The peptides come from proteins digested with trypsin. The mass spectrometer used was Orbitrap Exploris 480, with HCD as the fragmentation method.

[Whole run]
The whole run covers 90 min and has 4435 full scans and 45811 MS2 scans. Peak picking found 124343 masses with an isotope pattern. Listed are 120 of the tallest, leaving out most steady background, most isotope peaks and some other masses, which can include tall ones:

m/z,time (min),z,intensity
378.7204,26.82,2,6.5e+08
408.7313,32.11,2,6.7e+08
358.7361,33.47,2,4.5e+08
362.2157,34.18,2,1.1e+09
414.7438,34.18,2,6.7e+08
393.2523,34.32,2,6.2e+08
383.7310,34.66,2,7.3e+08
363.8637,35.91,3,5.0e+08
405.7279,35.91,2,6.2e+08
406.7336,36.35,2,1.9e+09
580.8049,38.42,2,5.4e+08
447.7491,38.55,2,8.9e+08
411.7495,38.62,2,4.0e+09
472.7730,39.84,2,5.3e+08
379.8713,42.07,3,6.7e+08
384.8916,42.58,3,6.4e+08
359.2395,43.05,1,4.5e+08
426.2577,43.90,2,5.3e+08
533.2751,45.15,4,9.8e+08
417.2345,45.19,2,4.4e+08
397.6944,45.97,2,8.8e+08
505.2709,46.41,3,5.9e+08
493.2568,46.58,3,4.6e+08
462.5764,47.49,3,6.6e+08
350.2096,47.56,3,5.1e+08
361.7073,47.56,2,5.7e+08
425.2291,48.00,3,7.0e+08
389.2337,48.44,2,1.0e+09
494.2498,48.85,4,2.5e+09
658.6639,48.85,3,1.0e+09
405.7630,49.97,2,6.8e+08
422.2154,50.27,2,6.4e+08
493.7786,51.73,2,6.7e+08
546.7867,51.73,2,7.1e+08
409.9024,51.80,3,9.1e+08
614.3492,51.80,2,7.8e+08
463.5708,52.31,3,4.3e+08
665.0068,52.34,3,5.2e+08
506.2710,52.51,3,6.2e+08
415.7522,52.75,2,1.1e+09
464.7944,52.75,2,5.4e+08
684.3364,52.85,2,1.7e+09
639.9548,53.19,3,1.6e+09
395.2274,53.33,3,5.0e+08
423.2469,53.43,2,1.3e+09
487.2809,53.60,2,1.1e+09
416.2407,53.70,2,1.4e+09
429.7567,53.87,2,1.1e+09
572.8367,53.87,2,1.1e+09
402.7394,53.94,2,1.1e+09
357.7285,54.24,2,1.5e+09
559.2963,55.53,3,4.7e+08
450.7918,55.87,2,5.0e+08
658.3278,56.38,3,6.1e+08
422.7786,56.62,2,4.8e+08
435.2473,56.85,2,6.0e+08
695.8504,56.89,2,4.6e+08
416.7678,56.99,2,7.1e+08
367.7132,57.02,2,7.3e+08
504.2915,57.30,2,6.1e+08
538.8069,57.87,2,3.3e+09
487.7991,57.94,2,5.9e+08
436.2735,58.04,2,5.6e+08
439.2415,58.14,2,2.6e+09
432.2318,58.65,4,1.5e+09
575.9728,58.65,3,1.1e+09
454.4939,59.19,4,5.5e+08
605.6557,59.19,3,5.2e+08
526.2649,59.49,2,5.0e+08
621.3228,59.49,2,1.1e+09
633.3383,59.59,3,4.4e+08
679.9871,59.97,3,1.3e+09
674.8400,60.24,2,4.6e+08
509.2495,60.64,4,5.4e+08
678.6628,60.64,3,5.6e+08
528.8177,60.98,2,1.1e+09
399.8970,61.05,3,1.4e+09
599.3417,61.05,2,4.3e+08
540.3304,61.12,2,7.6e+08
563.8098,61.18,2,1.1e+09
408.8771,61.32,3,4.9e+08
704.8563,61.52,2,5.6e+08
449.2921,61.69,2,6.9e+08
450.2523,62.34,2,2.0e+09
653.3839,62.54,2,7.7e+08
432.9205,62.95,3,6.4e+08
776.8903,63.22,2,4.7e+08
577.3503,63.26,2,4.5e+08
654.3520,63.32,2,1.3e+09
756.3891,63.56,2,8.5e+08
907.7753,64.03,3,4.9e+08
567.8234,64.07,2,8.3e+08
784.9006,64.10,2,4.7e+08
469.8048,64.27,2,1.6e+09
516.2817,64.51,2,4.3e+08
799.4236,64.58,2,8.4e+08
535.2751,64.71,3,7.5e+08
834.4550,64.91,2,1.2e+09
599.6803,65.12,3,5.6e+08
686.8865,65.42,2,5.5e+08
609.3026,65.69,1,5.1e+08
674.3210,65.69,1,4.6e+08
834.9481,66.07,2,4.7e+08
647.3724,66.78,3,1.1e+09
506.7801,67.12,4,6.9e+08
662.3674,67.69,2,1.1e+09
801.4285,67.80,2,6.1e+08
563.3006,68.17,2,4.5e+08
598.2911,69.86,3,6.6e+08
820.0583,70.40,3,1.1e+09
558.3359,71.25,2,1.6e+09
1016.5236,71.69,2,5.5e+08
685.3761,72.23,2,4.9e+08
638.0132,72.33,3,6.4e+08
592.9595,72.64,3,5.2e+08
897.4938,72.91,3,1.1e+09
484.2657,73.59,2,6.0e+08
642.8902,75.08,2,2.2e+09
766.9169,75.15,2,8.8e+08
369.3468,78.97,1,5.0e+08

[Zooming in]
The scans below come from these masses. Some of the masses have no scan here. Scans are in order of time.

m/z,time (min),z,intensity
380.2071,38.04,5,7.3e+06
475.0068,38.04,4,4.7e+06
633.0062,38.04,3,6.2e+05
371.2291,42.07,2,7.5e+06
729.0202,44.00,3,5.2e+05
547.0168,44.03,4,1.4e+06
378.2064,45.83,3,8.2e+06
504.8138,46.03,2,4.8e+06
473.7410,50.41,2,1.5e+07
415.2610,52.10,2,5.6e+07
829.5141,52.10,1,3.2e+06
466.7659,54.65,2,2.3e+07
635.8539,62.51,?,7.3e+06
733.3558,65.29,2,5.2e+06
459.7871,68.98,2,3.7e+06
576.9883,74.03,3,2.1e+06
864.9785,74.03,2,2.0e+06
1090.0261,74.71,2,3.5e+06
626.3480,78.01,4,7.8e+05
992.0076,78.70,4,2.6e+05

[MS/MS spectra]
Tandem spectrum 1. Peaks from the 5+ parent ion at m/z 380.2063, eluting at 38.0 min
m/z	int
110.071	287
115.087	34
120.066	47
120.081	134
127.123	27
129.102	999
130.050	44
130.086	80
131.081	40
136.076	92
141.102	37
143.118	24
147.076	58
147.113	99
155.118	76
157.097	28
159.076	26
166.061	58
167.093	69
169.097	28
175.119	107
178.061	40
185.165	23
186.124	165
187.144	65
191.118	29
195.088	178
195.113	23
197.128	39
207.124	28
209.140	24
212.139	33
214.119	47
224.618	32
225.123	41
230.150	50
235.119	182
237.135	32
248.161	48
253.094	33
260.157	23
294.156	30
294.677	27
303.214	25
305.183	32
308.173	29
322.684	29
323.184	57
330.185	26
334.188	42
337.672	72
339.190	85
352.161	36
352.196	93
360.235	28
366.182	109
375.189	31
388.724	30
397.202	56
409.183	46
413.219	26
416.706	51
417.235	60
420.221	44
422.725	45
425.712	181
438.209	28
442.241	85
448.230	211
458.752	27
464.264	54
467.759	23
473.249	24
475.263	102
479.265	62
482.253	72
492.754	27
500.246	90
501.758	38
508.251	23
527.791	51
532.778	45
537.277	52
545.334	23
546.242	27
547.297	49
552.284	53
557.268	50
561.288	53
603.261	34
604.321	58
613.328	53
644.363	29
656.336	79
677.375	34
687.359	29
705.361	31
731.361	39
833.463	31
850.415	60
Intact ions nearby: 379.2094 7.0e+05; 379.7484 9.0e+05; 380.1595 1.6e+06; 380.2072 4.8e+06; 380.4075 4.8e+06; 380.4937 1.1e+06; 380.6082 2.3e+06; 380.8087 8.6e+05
Assignment: TKPHVNVGTIGHVDHGKT (0.99)
Assigned peaks:
| m/z | ion |
|---|---|
| 110.07 | imm(H) |
| 120.07 | y1 |
| 212.14 | b2-18 |
| 230.15 | b2 |
| 248.16 | y2 |
| 294.16 | internal-GHV |
| 305.18 | y3 |
| 308.17 | internal-IGH |
| 323.18 | internal-HGK |
| 330.19 | b6-18^2+ |
| 334.19 | internal-PHV |
| 339.19 | b6^2+ |
| 352.16 | internal-HVD |
| 388.72 | b7^2+ |
| 397.20 | y7^2+ |
| 409.18 | internal-GHVD |
| 416.71 | y8-18^2+ |
| 417.24 | b8^2+ |
| 425.71 | y8^2+ |
| 438.21 | internal-DHGK |
| 442.24 | y4 |
| 448.23 | internal-PHVN |
| 458.75 | b9-18^2+ |
| 464.26 | b4 |
| 467.76 | b9^2+ |
| 473.25 | y9-18^2+ |
| 482.25 | y9^2+ |
| 532.78 | y10^2+ |
| 547.30 | internal-PHVNV |
| 552.28 | y11-18^2+ |
| 557.27 | y5 |
| 561.29 | y11^2+ |
| 604.32 | internal-PHVNVG |
| 656.34 | y6 |
| 677.38 | b6 |
| 833.46 | b8 |
| 850.42 | y8 |

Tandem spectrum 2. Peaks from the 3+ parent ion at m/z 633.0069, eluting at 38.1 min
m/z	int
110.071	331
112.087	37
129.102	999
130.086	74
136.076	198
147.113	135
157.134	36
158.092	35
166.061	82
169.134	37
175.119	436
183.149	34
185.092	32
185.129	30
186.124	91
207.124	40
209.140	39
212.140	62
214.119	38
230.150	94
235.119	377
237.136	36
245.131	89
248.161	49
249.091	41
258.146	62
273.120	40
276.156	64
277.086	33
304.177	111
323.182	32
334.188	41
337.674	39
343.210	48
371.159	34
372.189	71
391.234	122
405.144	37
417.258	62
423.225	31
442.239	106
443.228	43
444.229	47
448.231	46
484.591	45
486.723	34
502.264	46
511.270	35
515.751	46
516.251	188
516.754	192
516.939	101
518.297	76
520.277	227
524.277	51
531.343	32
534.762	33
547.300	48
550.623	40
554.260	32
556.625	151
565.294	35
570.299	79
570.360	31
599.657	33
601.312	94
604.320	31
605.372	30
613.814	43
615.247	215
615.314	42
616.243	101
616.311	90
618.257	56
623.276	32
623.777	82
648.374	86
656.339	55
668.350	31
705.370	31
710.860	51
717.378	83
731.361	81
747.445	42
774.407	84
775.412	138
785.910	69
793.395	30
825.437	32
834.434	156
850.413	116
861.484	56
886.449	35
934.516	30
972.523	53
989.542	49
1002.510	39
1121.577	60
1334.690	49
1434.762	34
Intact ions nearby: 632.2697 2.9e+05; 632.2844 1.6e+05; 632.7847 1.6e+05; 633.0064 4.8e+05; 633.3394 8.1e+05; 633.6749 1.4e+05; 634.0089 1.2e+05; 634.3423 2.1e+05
Same neutral mass as scan 1, in a different charge state and at about the same time. Recurring here: that scan's b2, y2, y4, y6 and y8.
Assignment: TKPHVNVGTIGHVDHGKT (0.98)
Assigned peaks:
| m/z | ion |
|---|---|
| 110.07 | imm(H) |
| 212.14 | b2-18 |
| 230.15 | b2 |
| 248.16 | y2 |
| 442.24 | y4 |
| 524.28 | y15^3+ |
| 556.63 | y16^3+ |
| 656.34 | y6 |
| 717.38 | y14^2+ |
| 785.91 | y15^2+ |
| 793.40 | y7 |
| 825.44 | b16^2+ |
| 834.43 | y16^2+ |
| 850.41 | y8 |
| 934.52 | b9 |
| 1121.58 | y11 |
| 1334.69 | y13 |

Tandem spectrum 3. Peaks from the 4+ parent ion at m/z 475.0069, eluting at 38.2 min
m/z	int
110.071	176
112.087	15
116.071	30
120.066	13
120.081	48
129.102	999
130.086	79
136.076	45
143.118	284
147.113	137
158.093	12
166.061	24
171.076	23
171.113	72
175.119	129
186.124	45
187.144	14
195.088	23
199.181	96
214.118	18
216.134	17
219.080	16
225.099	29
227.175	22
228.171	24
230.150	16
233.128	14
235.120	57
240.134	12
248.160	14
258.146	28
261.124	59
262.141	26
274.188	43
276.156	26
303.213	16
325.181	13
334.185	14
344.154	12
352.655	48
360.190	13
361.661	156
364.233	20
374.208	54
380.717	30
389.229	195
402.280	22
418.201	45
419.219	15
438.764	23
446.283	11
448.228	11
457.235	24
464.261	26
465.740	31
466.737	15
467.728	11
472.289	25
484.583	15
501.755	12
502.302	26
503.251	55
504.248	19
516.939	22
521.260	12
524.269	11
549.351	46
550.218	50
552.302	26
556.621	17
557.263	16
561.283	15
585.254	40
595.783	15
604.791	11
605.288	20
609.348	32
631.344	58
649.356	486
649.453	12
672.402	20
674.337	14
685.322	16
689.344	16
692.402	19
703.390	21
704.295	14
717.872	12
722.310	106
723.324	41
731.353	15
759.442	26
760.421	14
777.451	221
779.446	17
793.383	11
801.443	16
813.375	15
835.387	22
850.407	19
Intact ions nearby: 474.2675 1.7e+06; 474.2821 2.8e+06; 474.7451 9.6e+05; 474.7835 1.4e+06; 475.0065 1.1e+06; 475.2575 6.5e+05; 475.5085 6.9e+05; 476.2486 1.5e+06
Same neutral mass as scan 2, at another charge and at about the same time. Recurring here: scan 2's b2, y2, y7, y8, y15^3+ and y16^3+.
Assignment: TKPHVNVGTIGHVDHGKT (0.50)
Assigned peaks:
| m/z | ion |
|---|---|
| 110.07 | imm(H) |
| 116.07 | y2-17^2+ |
| 120.07 | y1 |
| 230.15 | b2 |
| 248.16 | y2 |
| 464.26 | b4 |
| 524.27 | y15^3+ |
| 556.62 | y16^3+ |
| 557.26 | y5 |
| 561.28 | y11^2+ |
| 793.38 | y7 |
| 850.41 | y8 |

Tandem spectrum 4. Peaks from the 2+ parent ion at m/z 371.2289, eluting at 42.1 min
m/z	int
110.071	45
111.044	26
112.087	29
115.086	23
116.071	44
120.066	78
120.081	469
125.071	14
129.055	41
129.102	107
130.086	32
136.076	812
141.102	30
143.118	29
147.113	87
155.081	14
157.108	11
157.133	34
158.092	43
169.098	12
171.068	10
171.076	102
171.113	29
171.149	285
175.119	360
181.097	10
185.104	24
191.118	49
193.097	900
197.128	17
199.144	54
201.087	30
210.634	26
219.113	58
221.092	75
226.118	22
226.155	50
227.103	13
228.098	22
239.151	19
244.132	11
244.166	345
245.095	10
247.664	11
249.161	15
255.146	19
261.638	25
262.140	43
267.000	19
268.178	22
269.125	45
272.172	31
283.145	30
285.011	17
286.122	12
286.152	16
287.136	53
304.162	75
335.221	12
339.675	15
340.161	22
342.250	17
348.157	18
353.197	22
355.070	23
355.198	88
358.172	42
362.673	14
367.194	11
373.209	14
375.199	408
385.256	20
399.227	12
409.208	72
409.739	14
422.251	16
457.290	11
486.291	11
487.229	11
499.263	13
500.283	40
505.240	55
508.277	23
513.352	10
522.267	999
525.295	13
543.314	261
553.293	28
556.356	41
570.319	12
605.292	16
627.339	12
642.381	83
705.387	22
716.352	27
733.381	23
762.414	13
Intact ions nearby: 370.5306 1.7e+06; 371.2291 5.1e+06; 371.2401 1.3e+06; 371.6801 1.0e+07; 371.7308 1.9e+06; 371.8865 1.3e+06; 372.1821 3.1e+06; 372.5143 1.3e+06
Assignment: VVGIEPK (0.95)
Assigned peaks:
| m/z | ion |
|---|---|
| 129.10 | y1-18 |
| 130.09 | y1-17 |
| 147.11 | y1 |
| 171.15 | a2 |
| 199.14 | b2 |
| 226.16 | y2-18 |
| 244.17 | y2 |
| 355.20 | y3-18 |
| 373.21 | y3 |
| 486.29 | y4 |
| 543.31 | y5 |
| 642.38 | y6 |

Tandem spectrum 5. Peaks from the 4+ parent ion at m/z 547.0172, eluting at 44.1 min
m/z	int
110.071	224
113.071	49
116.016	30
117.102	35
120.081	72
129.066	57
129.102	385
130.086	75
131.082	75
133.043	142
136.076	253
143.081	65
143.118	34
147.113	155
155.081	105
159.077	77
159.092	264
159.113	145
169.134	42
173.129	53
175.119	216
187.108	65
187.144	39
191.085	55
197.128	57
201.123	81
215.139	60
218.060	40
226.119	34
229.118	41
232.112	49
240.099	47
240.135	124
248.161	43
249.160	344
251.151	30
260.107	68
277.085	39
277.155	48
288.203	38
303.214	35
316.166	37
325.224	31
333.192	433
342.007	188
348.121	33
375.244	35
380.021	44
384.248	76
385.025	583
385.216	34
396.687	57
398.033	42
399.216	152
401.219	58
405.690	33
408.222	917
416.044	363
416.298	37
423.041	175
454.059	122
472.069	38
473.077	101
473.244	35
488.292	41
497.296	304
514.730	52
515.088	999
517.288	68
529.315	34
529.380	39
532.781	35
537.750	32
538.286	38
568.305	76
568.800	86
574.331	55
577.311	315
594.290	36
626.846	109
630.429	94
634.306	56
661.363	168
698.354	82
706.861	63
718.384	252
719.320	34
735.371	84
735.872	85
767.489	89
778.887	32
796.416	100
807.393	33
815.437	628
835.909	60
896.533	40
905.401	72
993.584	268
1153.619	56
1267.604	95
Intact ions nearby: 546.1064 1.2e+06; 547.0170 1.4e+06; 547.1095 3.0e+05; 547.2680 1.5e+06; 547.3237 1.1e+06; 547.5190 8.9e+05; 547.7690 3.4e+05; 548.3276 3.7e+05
Assignment: GTVEQGGSGC[Carbamidomethyl]VC[Carbamidomethyl]PEHTLIKR (0.99)
Assigned peaks:
| m/z | ion |
|---|---|
| 110.07 | imm(H) |
| 131.08 | a2 |
| 133.04 | imm(C(cam)) |
| 159.08 | b2 |
| 175.12 | y1 |
| 240.14 | b3-18 |
| 303.21 | y2 |
| 375.24 | y6-18^2+ |
| 384.25 | y6^2+ |
| 416.30 | y3 |
| 488.29 | y8-18^2+ |
| 497.30 | y8^2+ |
| 529.38 | y4 |
| 568.31 | y9-18^2+ |
| 568.80 | y9-17^2+ |
| 577.31 | y9^2+ |
| 626.85 | y10^2+ |
| 630.43 | y5 |
| 698.35 | y11-17^2+ |
| 706.86 | y11^2+ |
| 735.37 | y12^2+ |
| 735.87 | y12^2+ 13C |
| 767.49 | y6 |
| 778.89 | y13^2+ |
| 807.39 | y14^2+ |
| 835.91 | y15^2+ |
| 896.53 | y7 |
| 993.58 | y8 |
| 1153.62 | y9 |

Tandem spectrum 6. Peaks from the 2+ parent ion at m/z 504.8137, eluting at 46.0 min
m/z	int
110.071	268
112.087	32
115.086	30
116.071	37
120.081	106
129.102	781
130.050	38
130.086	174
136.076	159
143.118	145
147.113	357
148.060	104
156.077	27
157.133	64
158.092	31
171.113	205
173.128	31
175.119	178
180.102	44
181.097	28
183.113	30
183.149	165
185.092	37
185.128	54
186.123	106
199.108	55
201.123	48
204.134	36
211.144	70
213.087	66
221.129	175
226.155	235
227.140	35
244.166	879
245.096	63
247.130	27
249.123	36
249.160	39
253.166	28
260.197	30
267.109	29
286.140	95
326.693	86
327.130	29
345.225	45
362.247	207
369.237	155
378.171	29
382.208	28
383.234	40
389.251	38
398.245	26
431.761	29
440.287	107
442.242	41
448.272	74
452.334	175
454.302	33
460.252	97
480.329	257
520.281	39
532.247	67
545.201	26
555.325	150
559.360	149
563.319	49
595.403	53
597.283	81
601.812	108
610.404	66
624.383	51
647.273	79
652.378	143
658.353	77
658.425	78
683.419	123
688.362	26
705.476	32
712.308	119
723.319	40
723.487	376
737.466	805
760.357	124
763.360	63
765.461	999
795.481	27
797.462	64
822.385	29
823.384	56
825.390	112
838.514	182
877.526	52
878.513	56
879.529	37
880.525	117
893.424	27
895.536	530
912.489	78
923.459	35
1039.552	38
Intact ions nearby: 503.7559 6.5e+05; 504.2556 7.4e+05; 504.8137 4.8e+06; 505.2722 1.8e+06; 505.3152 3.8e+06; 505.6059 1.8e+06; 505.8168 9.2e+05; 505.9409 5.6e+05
Assignment: LGDIRPIPK (0.99)
Assigned peaks:
| m/z | ion |
|---|---|
| 112.09 | imm(R-17) |
| 129.10 | y1-18 |
| 130.09 | y1-17 |
| 143.12 | a2 |
| 147.11 | y1 |
| 171.11 | b2 |
| 183.15 | internal-PI-28 |
| 211.14 | internal-PI |
| 226.16 | y2-18 |
| 227.14 | y2-17 |
| 244.17 | y2 |
| 286.14 | b3 |
| 326.69 | b6^2+ |
| 362.25 | y6^2+ |
| 383.23 | b7^2+ |
| 431.76 | b8^2+ |
| 442.24 | internal-GDIR |
| 448.27 | y8^2+ |
| 454.30 | y4 |
| 480.33 | internal-IRPI |
| 555.33 | b5 |
| 610.40 | y5 |
| 624.38 | a6 |
| 652.38 | b6 |
| 723.49 | y6 |
| 737.47 | a7 |
| 765.46 | b7 |
| 838.51 | y7 |
| 877.53 | y8-18 |
| 878.51 | y8-17 |
| 895.54 | y8 |

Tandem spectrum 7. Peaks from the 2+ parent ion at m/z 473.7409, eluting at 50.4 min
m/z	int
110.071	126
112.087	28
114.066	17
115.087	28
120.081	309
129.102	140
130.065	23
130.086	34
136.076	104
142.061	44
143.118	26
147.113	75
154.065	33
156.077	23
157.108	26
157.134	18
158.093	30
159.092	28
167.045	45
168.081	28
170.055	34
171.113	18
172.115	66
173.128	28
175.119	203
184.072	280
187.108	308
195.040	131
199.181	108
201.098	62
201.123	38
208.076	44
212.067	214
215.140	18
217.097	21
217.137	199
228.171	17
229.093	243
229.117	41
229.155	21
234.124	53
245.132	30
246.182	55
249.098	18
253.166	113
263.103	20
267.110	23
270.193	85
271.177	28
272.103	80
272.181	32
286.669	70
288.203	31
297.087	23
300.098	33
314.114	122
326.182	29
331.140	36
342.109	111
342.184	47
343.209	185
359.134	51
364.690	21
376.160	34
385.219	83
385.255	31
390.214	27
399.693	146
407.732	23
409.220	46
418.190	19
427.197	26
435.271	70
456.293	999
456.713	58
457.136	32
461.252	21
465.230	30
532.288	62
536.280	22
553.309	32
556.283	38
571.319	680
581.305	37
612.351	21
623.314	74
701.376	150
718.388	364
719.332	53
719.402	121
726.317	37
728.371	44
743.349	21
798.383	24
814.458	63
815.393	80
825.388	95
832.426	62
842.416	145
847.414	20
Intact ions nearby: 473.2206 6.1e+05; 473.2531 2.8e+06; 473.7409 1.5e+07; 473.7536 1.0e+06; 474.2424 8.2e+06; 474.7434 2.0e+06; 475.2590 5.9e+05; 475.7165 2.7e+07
Assignment: no reliable match

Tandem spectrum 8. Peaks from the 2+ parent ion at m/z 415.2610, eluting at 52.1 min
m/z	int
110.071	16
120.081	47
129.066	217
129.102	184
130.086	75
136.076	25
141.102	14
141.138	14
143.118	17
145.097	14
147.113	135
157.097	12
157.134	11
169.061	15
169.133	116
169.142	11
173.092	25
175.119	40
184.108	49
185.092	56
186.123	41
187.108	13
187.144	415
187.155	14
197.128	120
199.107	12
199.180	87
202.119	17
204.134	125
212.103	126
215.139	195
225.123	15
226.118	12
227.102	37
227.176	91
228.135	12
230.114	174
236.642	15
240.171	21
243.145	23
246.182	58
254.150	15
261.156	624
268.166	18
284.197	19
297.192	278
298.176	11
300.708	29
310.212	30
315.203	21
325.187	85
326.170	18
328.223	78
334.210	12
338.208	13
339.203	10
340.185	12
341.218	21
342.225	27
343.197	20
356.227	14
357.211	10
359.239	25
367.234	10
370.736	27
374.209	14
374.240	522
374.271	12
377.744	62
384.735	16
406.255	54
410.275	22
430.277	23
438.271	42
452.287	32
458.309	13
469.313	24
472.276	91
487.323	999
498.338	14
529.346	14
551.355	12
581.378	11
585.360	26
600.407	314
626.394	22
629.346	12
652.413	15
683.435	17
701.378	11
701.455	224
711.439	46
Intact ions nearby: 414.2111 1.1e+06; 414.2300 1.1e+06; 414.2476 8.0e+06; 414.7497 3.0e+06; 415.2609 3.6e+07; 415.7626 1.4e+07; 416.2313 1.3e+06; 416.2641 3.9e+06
Assignment: GATILLGGK (0.99)
Assigned peaks:
| m/z | ion |
|---|---|
| 129.07 | b2 |
| 129.10 | y1-18 |
| 130.09 | y1-17 |
| 145.10 | internal-AT-28 |
| 147.11 | y1 |
| 173.09 | internal-AT |
| 186.12 | y2-18 |
| 187.11 | y2-17 |
| 187.14 | internal-TI-28 |
| 197.13 | internal-TI-18 |
| 199.18 | internal-IL-28 |
| 202.12 | a3 |
| 204.13 | y2 |
| 212.10 | b3-18 |
| 215.14 | internal-TI |
| 227.18 | internal-IL |
| 228.14 | internal-LGG |
| 230.11 | b3 |
| 243.15 | y3-18 |
| 261.16 | y3 |
| 284.20 | internal-LLG |
| 300.71 | y6^2+ |
| 310.21 | internal-TIL-18 |
| 315.20 | a4 |
| 325.19 | b4-18 |
| 328.22 | internal-TIL |
| 341.22 | internal-LLGG |
| 342.23 | y7-18^2+ |
| 343.20 | b4 |
| 356.23 | y4-18 |
| 357.21 | y4-17 |
| 374.24 | y4 |
| 377.74 | y8-18^2+ |
| 406.26 | precursor-18^2+ |
| 438.27 | b5-18 |
| 487.32 | y5 |
| 551.36 | b6-18 |
| 600.41 | y6 |
| 701.46 | y7 |

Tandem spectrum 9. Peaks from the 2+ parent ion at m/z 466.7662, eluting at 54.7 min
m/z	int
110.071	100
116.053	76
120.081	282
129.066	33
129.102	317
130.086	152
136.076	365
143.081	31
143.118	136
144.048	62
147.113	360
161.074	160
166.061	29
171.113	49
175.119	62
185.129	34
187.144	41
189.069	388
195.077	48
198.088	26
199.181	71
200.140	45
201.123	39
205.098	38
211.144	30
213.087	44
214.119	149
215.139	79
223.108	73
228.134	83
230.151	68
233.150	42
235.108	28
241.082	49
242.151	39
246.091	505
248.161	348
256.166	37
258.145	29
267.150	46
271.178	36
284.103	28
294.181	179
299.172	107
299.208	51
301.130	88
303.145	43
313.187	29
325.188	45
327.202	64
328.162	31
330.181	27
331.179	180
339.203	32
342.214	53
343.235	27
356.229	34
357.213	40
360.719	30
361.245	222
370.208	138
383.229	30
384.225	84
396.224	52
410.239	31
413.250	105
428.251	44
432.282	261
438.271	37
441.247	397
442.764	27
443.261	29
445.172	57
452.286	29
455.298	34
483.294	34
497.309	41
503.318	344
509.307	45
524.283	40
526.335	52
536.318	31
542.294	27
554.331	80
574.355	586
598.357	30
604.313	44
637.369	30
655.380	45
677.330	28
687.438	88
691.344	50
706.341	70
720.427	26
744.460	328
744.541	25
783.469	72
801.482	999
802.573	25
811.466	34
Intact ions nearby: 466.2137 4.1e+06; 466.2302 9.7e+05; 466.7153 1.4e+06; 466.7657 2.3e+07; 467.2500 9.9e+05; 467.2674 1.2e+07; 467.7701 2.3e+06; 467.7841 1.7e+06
Assignment: MGGLAAALTK (0.99)
Assigned peaks:
| m/z | ion |
|---|---|
| 129.10 | y1-18 |
| 130.09 | y1-17 |
| 143.08 | internal-AA |
| 143.12 | internal-GL-28 |
| 147.11 | y1 |
| 161.07 | a2 |
| 171.11 | internal-GL |
| 185.13 | internal-LA |
| 187.14 | internal-LT-28 |
| 189.07 | b2 |
| 214.12 | internal-AAA |
| 215.14 | internal-LT |
| 228.13 | internal-GGL |
| 230.15 | y2-18 |
| 242.15 | internal-GLA |
| 246.09 | b3 |
| 248.16 | y2 |
| 256.17 | internal-LAA |
| 299.17 | internal-GGLA |
| 313.19 | internal-GLAA |
| 327.20 | internal-LAAA |
| 343.24 | y3-18 |
| 357.21 | internal-AALT |
| 361.25 | y3 |
| 432.28 | y4 |
| 503.32 | y5 |
| 574.36 | y6 |
| 687.44 | y7 |
| 744.46 | y8 |
| 783.47 | y9-18 |
| 801.48 | y9 |

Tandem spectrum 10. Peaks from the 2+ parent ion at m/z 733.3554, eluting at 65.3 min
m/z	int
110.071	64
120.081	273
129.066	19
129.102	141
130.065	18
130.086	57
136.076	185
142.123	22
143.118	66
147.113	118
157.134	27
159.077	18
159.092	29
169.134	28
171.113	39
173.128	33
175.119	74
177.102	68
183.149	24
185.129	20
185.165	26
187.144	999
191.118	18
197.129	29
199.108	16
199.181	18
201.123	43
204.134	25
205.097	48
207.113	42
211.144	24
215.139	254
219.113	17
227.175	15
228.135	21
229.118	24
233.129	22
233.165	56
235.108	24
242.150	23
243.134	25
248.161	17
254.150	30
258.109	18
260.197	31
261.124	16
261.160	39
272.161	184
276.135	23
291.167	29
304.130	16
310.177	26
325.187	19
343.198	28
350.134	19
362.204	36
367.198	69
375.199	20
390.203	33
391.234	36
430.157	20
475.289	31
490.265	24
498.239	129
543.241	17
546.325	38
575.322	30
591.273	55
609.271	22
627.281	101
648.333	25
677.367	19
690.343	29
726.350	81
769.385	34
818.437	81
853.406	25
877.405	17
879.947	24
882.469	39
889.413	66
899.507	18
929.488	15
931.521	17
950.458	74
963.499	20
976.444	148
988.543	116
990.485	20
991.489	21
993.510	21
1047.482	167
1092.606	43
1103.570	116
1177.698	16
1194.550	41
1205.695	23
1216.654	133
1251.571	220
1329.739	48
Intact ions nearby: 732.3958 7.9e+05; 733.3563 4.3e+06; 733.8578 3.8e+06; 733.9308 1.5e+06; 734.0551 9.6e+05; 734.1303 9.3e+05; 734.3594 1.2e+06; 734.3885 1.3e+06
Assignment: TLGFASYVEMGYK (0.99)
Assigned peaks:
| m/z | ion |
|---|---|
| 120.08 | imm(F) |
| 129.10 | y1-18 |
| 130.09 | y1-17 |
| 136.08 | imm(Y) |
| 143.12 | internal-LG-28 |
| 147.11 | y1 |
| 159.08 | internal-AS |
| 171.11 | internal-LG |
| 177.10 | internal-GF-28 |
| 187.14 | a2 |
| 191.12 | internal-FA-28 |
| 197.13 | b2-18 |
| 201.12 | internal-VE-28 |
| 205.10 | internal-GF |
| 215.14 | b2 |
| 219.11 | internal-FA |
| 229.12 | internal-VE |
| 254.15 | b3-18 |
| 272.16 | b3 |
| 276.14 | internal-GFA |
| 310.18 | y2 |
| 367.20 | y3 |
| 490.27 | b5 |
| 498.24 | y4 |
| 609.27 | y5-18 |
| 627.28 | y5 |
| 726.35 | y6 |
| 889.41 | y7 |
| 950.46 | b9-18 |
| 976.44 | y8 |
| 1047.48 | y9 |
| 1194.55 | y10 |
| 1251.57 | y11 |

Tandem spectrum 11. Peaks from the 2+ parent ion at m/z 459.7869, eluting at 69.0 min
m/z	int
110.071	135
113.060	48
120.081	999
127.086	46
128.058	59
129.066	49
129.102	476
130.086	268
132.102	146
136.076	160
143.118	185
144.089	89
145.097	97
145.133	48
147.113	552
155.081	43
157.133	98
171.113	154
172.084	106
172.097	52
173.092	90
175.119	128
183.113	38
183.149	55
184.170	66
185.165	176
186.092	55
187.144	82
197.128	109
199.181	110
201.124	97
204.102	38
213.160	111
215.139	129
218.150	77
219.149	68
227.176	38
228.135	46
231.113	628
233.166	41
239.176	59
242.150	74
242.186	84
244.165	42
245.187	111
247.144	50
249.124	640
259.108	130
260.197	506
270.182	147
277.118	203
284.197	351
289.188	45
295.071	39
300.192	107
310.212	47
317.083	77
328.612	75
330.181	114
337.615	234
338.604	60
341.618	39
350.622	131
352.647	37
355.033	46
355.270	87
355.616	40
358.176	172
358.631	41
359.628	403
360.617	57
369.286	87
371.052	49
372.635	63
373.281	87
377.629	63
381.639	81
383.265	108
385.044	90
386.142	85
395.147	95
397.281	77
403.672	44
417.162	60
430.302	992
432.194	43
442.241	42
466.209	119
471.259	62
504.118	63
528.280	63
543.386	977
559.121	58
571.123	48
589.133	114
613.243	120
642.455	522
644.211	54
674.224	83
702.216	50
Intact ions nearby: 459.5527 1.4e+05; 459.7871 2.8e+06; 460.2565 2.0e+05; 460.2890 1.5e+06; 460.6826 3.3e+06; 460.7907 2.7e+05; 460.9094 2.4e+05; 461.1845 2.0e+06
Assignment: EFVLGLLK (0.99)
Assigned peaks:
| m/z | ion |
|---|---|
| 120.08 | imm(F) |
| 129.10 | y1-18 |
| 130.09 | y1-17 |
| 143.12 | internal-LG-28 |
| 147.11 | y1 |
| 171.11 | internal-LG |
| 185.17 | internal-VL-28 |
| 199.18 | internal-LL-28 |
| 213.16 | internal-VL |
| 219.15 | internal-FV-28 |
| 227.18 | internal-LL |
| 242.19 | y2-18 |
| 247.14 | internal-FV |
| 249.12 | a2 |
| 259.11 | b2-18 |
| 260.20 | y2 |
| 270.18 | internal-VLG |
| 277.12 | b2 |
| 284.20 | internal-LGL |
| 355.27 | y3-18 |
| 358.18 | b3-18 |
| 373.28 | y3 |
| 383.27 | internal-VLGL |
| 397.28 | internal-LGLL |
| 430.30 | y4 |
| 471.26 | b4-18 |
| 528.28 | b5-18 |
| 543.39 | y5 |
| 642.46 | y6 |

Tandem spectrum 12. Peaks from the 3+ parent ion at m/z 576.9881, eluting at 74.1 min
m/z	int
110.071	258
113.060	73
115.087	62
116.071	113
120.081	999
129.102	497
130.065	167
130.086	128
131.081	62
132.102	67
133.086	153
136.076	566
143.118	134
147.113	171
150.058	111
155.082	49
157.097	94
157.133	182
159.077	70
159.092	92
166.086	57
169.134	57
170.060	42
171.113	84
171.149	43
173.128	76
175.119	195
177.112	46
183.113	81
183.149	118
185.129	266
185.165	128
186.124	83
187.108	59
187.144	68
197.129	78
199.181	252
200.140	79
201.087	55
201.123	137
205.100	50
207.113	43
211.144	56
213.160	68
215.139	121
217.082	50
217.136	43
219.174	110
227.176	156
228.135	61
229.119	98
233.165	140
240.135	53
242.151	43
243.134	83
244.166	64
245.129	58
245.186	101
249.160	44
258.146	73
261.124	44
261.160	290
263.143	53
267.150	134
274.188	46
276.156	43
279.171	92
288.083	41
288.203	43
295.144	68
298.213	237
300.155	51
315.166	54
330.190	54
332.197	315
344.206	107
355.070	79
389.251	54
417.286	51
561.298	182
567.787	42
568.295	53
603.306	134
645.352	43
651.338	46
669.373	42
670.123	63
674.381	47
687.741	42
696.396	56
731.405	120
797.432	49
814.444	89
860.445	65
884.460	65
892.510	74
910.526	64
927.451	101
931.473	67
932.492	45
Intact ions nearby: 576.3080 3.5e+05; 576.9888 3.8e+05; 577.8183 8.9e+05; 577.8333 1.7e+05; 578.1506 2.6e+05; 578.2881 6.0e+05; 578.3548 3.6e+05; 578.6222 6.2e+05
Assignment: SAVGIGSLLAEGIGDTLR (0.90)
Assigned peaks:
| m/z | ion |
|---|---|
| 131.08 | a2 |
| 159.08 | b2 |
| 175.12 | y1 |
| 186.12 | y3-18^2+ |
| 240.14 | b3-18 |
| 258.15 | b3 |
| 288.20 | y2 |
| 315.17 | b4 |
| 389.25 | y3 |
| 561.30 | y5 |
| 674.38 | y6 |
| 731.41 | y7 |
| 860.45 | y8 |

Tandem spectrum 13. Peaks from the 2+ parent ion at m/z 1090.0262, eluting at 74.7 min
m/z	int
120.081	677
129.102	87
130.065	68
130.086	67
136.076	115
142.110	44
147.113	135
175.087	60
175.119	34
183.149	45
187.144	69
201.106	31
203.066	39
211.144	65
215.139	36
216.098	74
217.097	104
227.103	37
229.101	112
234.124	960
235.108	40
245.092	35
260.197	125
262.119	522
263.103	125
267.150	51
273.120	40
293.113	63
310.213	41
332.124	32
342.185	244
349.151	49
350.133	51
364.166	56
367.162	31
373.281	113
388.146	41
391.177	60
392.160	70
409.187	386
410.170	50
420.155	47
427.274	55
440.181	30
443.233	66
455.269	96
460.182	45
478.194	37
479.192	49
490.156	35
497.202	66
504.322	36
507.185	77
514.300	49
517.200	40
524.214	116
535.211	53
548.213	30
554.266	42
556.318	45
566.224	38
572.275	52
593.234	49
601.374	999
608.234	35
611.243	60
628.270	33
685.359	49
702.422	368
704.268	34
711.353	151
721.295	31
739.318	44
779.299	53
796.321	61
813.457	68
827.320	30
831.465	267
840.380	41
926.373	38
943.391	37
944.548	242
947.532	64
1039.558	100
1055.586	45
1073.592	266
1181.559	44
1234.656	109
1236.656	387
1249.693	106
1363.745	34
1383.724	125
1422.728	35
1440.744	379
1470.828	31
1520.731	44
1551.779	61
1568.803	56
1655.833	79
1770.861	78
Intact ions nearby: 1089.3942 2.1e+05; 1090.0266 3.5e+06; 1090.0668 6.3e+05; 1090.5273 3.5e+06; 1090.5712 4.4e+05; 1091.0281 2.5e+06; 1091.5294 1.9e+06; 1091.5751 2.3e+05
Assignment: NFFDSQGFYEIETPMLIK (0.99)
Assigned peaks:
| m/z | ion |
|---|---|
| 120.08 | imm(F) |
| 129.10 | y1-18 |
| 130.09 | y1-17 |
| 136.08 | imm(Y) |
| 147.11 | y1 |
| 201.11 | internal-PM-28 |
| 203.07 | internal-DS |
| 216.10 | internal-SQ |
| 229.10 | internal-PM |
| 234.12 | a2 |
| 235.11 | internal-FD-28 |
| 245.09 | b2-17 |
| 260.20 | y2 |
| 262.12 | b2 |
| 263.10 | internal-FD |
| 273.12 | internal-SQG |
| 293.11 | internal-YE |
| 332.12 | internal-FDS-18 |
| 342.19 | internal-PML |
| 350.13 | internal-FDS |
| 373.28 | y3 |
| 388.15 | internal-DSQG |
| 391.18 | b3-18 |
| 392.16 | b3-17 |
| 409.19 | b3 |
| 410.17 | internal-FFD |
| 440.18 | internal-FYE |
| 443.23 | internal-TPML |
| 455.27 | internal-PMLI |
| 478.19 | internal-FDSQ |
| 497.20 | internal-FFDS |
| 504.32 | y4 |
| 507.19 | b4-17 |
| 524.21 | b4 |
| 593.23 | b5-18 |
| 601.37 | y5 |
| 611.24 | b5 |
| 702.42 | y6 |
| 721.30 | b6-18 |
| 779.30 | b7-17 |
| 796.32 | b7 |
| 813.46 | y7-18 |
| 831.47 | y7 |
| 926.37 | b8-17 |
| 943.39 | b8 |
| 944.55 | y8 |
| 1055.59 | y9-18 |
| 1073.59 | y9 |
| 1236.66 | y10 |
| 1383.72 | y11 |
| 1422.73 | y12-18 |
| 1440.74 | y12 |
| 1551.78 | y13-17 |
| 1568.80 | y13 |
| 1655.83 | y14 |
| 1770.86 | y15 |

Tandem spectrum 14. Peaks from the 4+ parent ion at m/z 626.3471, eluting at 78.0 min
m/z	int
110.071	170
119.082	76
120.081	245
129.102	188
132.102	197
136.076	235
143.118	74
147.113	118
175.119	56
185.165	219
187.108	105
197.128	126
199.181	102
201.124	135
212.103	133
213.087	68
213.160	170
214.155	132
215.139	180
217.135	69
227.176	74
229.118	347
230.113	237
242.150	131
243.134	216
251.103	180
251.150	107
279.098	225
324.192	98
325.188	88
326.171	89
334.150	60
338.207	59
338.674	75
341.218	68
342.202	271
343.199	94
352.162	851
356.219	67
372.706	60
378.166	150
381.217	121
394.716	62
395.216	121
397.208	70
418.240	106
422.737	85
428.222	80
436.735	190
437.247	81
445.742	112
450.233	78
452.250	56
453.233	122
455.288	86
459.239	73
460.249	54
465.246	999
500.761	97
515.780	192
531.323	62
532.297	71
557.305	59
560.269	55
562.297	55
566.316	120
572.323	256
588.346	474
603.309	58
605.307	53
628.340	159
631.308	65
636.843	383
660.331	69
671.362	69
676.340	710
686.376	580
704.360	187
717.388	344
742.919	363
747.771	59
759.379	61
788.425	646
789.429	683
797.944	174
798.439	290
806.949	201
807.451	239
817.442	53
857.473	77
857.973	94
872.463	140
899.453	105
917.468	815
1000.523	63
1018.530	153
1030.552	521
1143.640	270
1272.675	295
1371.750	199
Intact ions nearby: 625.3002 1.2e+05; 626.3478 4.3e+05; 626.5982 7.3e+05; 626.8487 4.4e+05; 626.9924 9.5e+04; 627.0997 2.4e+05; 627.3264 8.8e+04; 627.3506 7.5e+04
Assignment: DVHIPNLTQLVELLEAEGIRDK (0.99)
Assigned peaks:
| m/z | ion |
|---|---|
| 110.07 | imm(H) |
| 129.10 | y1-18 |
| 147.11 | y1 |
| 185.17 | internal-LV-28 |
| 187.11 | a2 |
| 197.13 | internal-LT-18 |
| 199.18 | internal-LL-28 |
| 201.12 | internal-VE-28 |
| 212.10 | internal-PN |
| 213.16 | internal-LV |
| 214.16 | internal-QL-28 |
| 215.14 | internal-LT |
| 227.18 | internal-LL |
| 229.12 | internal-VE |
| 230.11 | internal-TQ |
| 242.15 | internal-QL |
| 243.13 | internal-EL |
| 251.15 | internal-HI |
| 324.19 | internal-LVE-18 |
| 325.19 | internal-IPN |
| 334.15 | b3-18 |
| 338.21 | internal-ELL-18 |
| 338.67 | b6^2+ |
| 341.22 | internal-QLV |
| 342.20 | internal-LVE |
| 343.20 | internal-LTQ |
| 352.16 | b3 |
| 356.22 | internal-ELL |
| 394.72 | y7^2+ |
| 395.22 | b7^2+ |
| 418.24 | y3 |
| 436.74 | b8-18^2+ |
| 445.74 | b8^2+ |
| 450.23 | y8-18^2+ |
| 455.29 | internal-LVEL |
| 459.24 | y8^2+ |
| 465.25 | b4 |
| 500.76 | b9-18^2+ |
| 515.78 | y9^2+ |
| 531.32 | y4 |
| 557.31 | b10-18^2+ |
| 562.30 | b5 |
| 566.32 | b10^2+ |
| 572.32 | y10^2+ |
| 588.35 | y5 |
| 636.84 | y11^2+ |
| 671.36 | b12-18^2+ |
| 676.34 | b6 |
| 686.38 | y12^2+ |
| 717.39 | y6 |
| 742.92 | y13^2+ |
| 788.43 | y7 |
| 789.43 | b7 |
| 797.94 | y14-18^2+ |
| 798.44 | y14-17^2+ |
| 806.95 | y14^2+ |
| 807.45 | y14^2+ 13C |
| 857.47 | y15^2+ |
| 857.97 | b15^2+ |
| 872.46 | b8-18 |
| 899.45 | y8-18 |
| 917.47 | y8 |
| 1000.52 | b9-18 |
| 1018.53 | b9 |
| 1030.55 | y9 |
| 1143.64 | y10 |
| 1272.68 | y11 |
| 1371.75 | y12 |

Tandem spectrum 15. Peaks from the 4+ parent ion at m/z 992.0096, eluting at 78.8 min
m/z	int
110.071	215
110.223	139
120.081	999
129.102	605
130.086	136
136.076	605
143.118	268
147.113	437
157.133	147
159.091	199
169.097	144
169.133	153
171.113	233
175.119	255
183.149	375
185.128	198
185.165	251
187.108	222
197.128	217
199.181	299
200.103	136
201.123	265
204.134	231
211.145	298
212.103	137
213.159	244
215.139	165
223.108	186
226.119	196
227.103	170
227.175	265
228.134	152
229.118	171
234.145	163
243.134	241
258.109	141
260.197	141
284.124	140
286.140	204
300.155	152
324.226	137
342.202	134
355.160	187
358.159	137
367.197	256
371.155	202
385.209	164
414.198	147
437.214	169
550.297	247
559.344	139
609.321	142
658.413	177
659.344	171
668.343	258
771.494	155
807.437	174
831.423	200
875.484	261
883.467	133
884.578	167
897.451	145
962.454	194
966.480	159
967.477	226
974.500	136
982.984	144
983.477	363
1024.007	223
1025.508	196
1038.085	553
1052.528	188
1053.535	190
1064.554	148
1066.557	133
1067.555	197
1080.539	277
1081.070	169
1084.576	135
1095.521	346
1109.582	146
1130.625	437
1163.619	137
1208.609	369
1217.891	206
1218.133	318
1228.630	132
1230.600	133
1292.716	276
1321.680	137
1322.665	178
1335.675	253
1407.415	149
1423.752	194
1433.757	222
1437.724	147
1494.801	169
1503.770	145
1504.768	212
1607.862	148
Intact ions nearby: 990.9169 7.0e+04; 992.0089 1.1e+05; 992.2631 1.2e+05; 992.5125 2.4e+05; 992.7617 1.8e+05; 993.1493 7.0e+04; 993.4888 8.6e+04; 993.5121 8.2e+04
Assignment: MKTDIEIAQEATM[Oxidation]KPITEIAQGLDLLEDEIELYGK (0.90)
Assigned peaks:
| m/z | ion |
|---|---|
| 129.10 | y1-18 |
| 130.09 | y1-17 |
| 136.08 | imm(Y) |
| 147.11 | y1 |
| 187.11 | y2-17 |
| 204.13 | y2 |
| 367.20 | y3 |
| 609.32 | y5 |
| 831.42 | b7 |
| 966.48 | y8 |
| 1024.01 | b18^2+ |
| 1080.54 | b19^2+ |
| 1095.52 | y9 |
| 1208.61 | y10 |
| 1230.60 | b11 |
| 1321.68 | y11 |
| 1322.67 | b24^2+ |

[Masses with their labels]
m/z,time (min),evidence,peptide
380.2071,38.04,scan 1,TKPHVNVGTIGHVDHGKT
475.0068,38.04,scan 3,TKPHVNVGTIGHVDHGKT (uncertain)
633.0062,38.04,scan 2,TKPHVNVGTIGHVDHGKT
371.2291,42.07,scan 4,VVGIEPK
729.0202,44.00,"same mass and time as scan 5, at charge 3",GTVEQGGSGC[Carbamidomethyl]VC[Carbamidomethyl]PEHTLIKR
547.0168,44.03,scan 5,GTVEQGGSGC[Carbamidomethyl]VC[Carbamidomethyl]PEHTLIKR
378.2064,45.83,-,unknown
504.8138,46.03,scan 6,LGDIRPIPK
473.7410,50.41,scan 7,unknown
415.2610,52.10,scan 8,GATILLGGK
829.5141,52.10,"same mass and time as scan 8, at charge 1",GATILLGGK
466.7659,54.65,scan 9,MGGLAAALTK
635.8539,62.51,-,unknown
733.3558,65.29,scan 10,TLGFASYVEMGYK
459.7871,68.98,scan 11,EFVLGLLK
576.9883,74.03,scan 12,SAVGIGSLLAEGIGDTLR
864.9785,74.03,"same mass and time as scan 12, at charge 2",SAVGIGSLLAEGIGDTLR
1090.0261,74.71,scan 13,NFFDSQGFYEIETPMLIK
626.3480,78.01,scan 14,DVHIPNLTQLVELLEAEGIRDK
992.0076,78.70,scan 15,MKTDIEIAQEATM[Oxidation]KPITEIAQGLDLLEDEIELYGK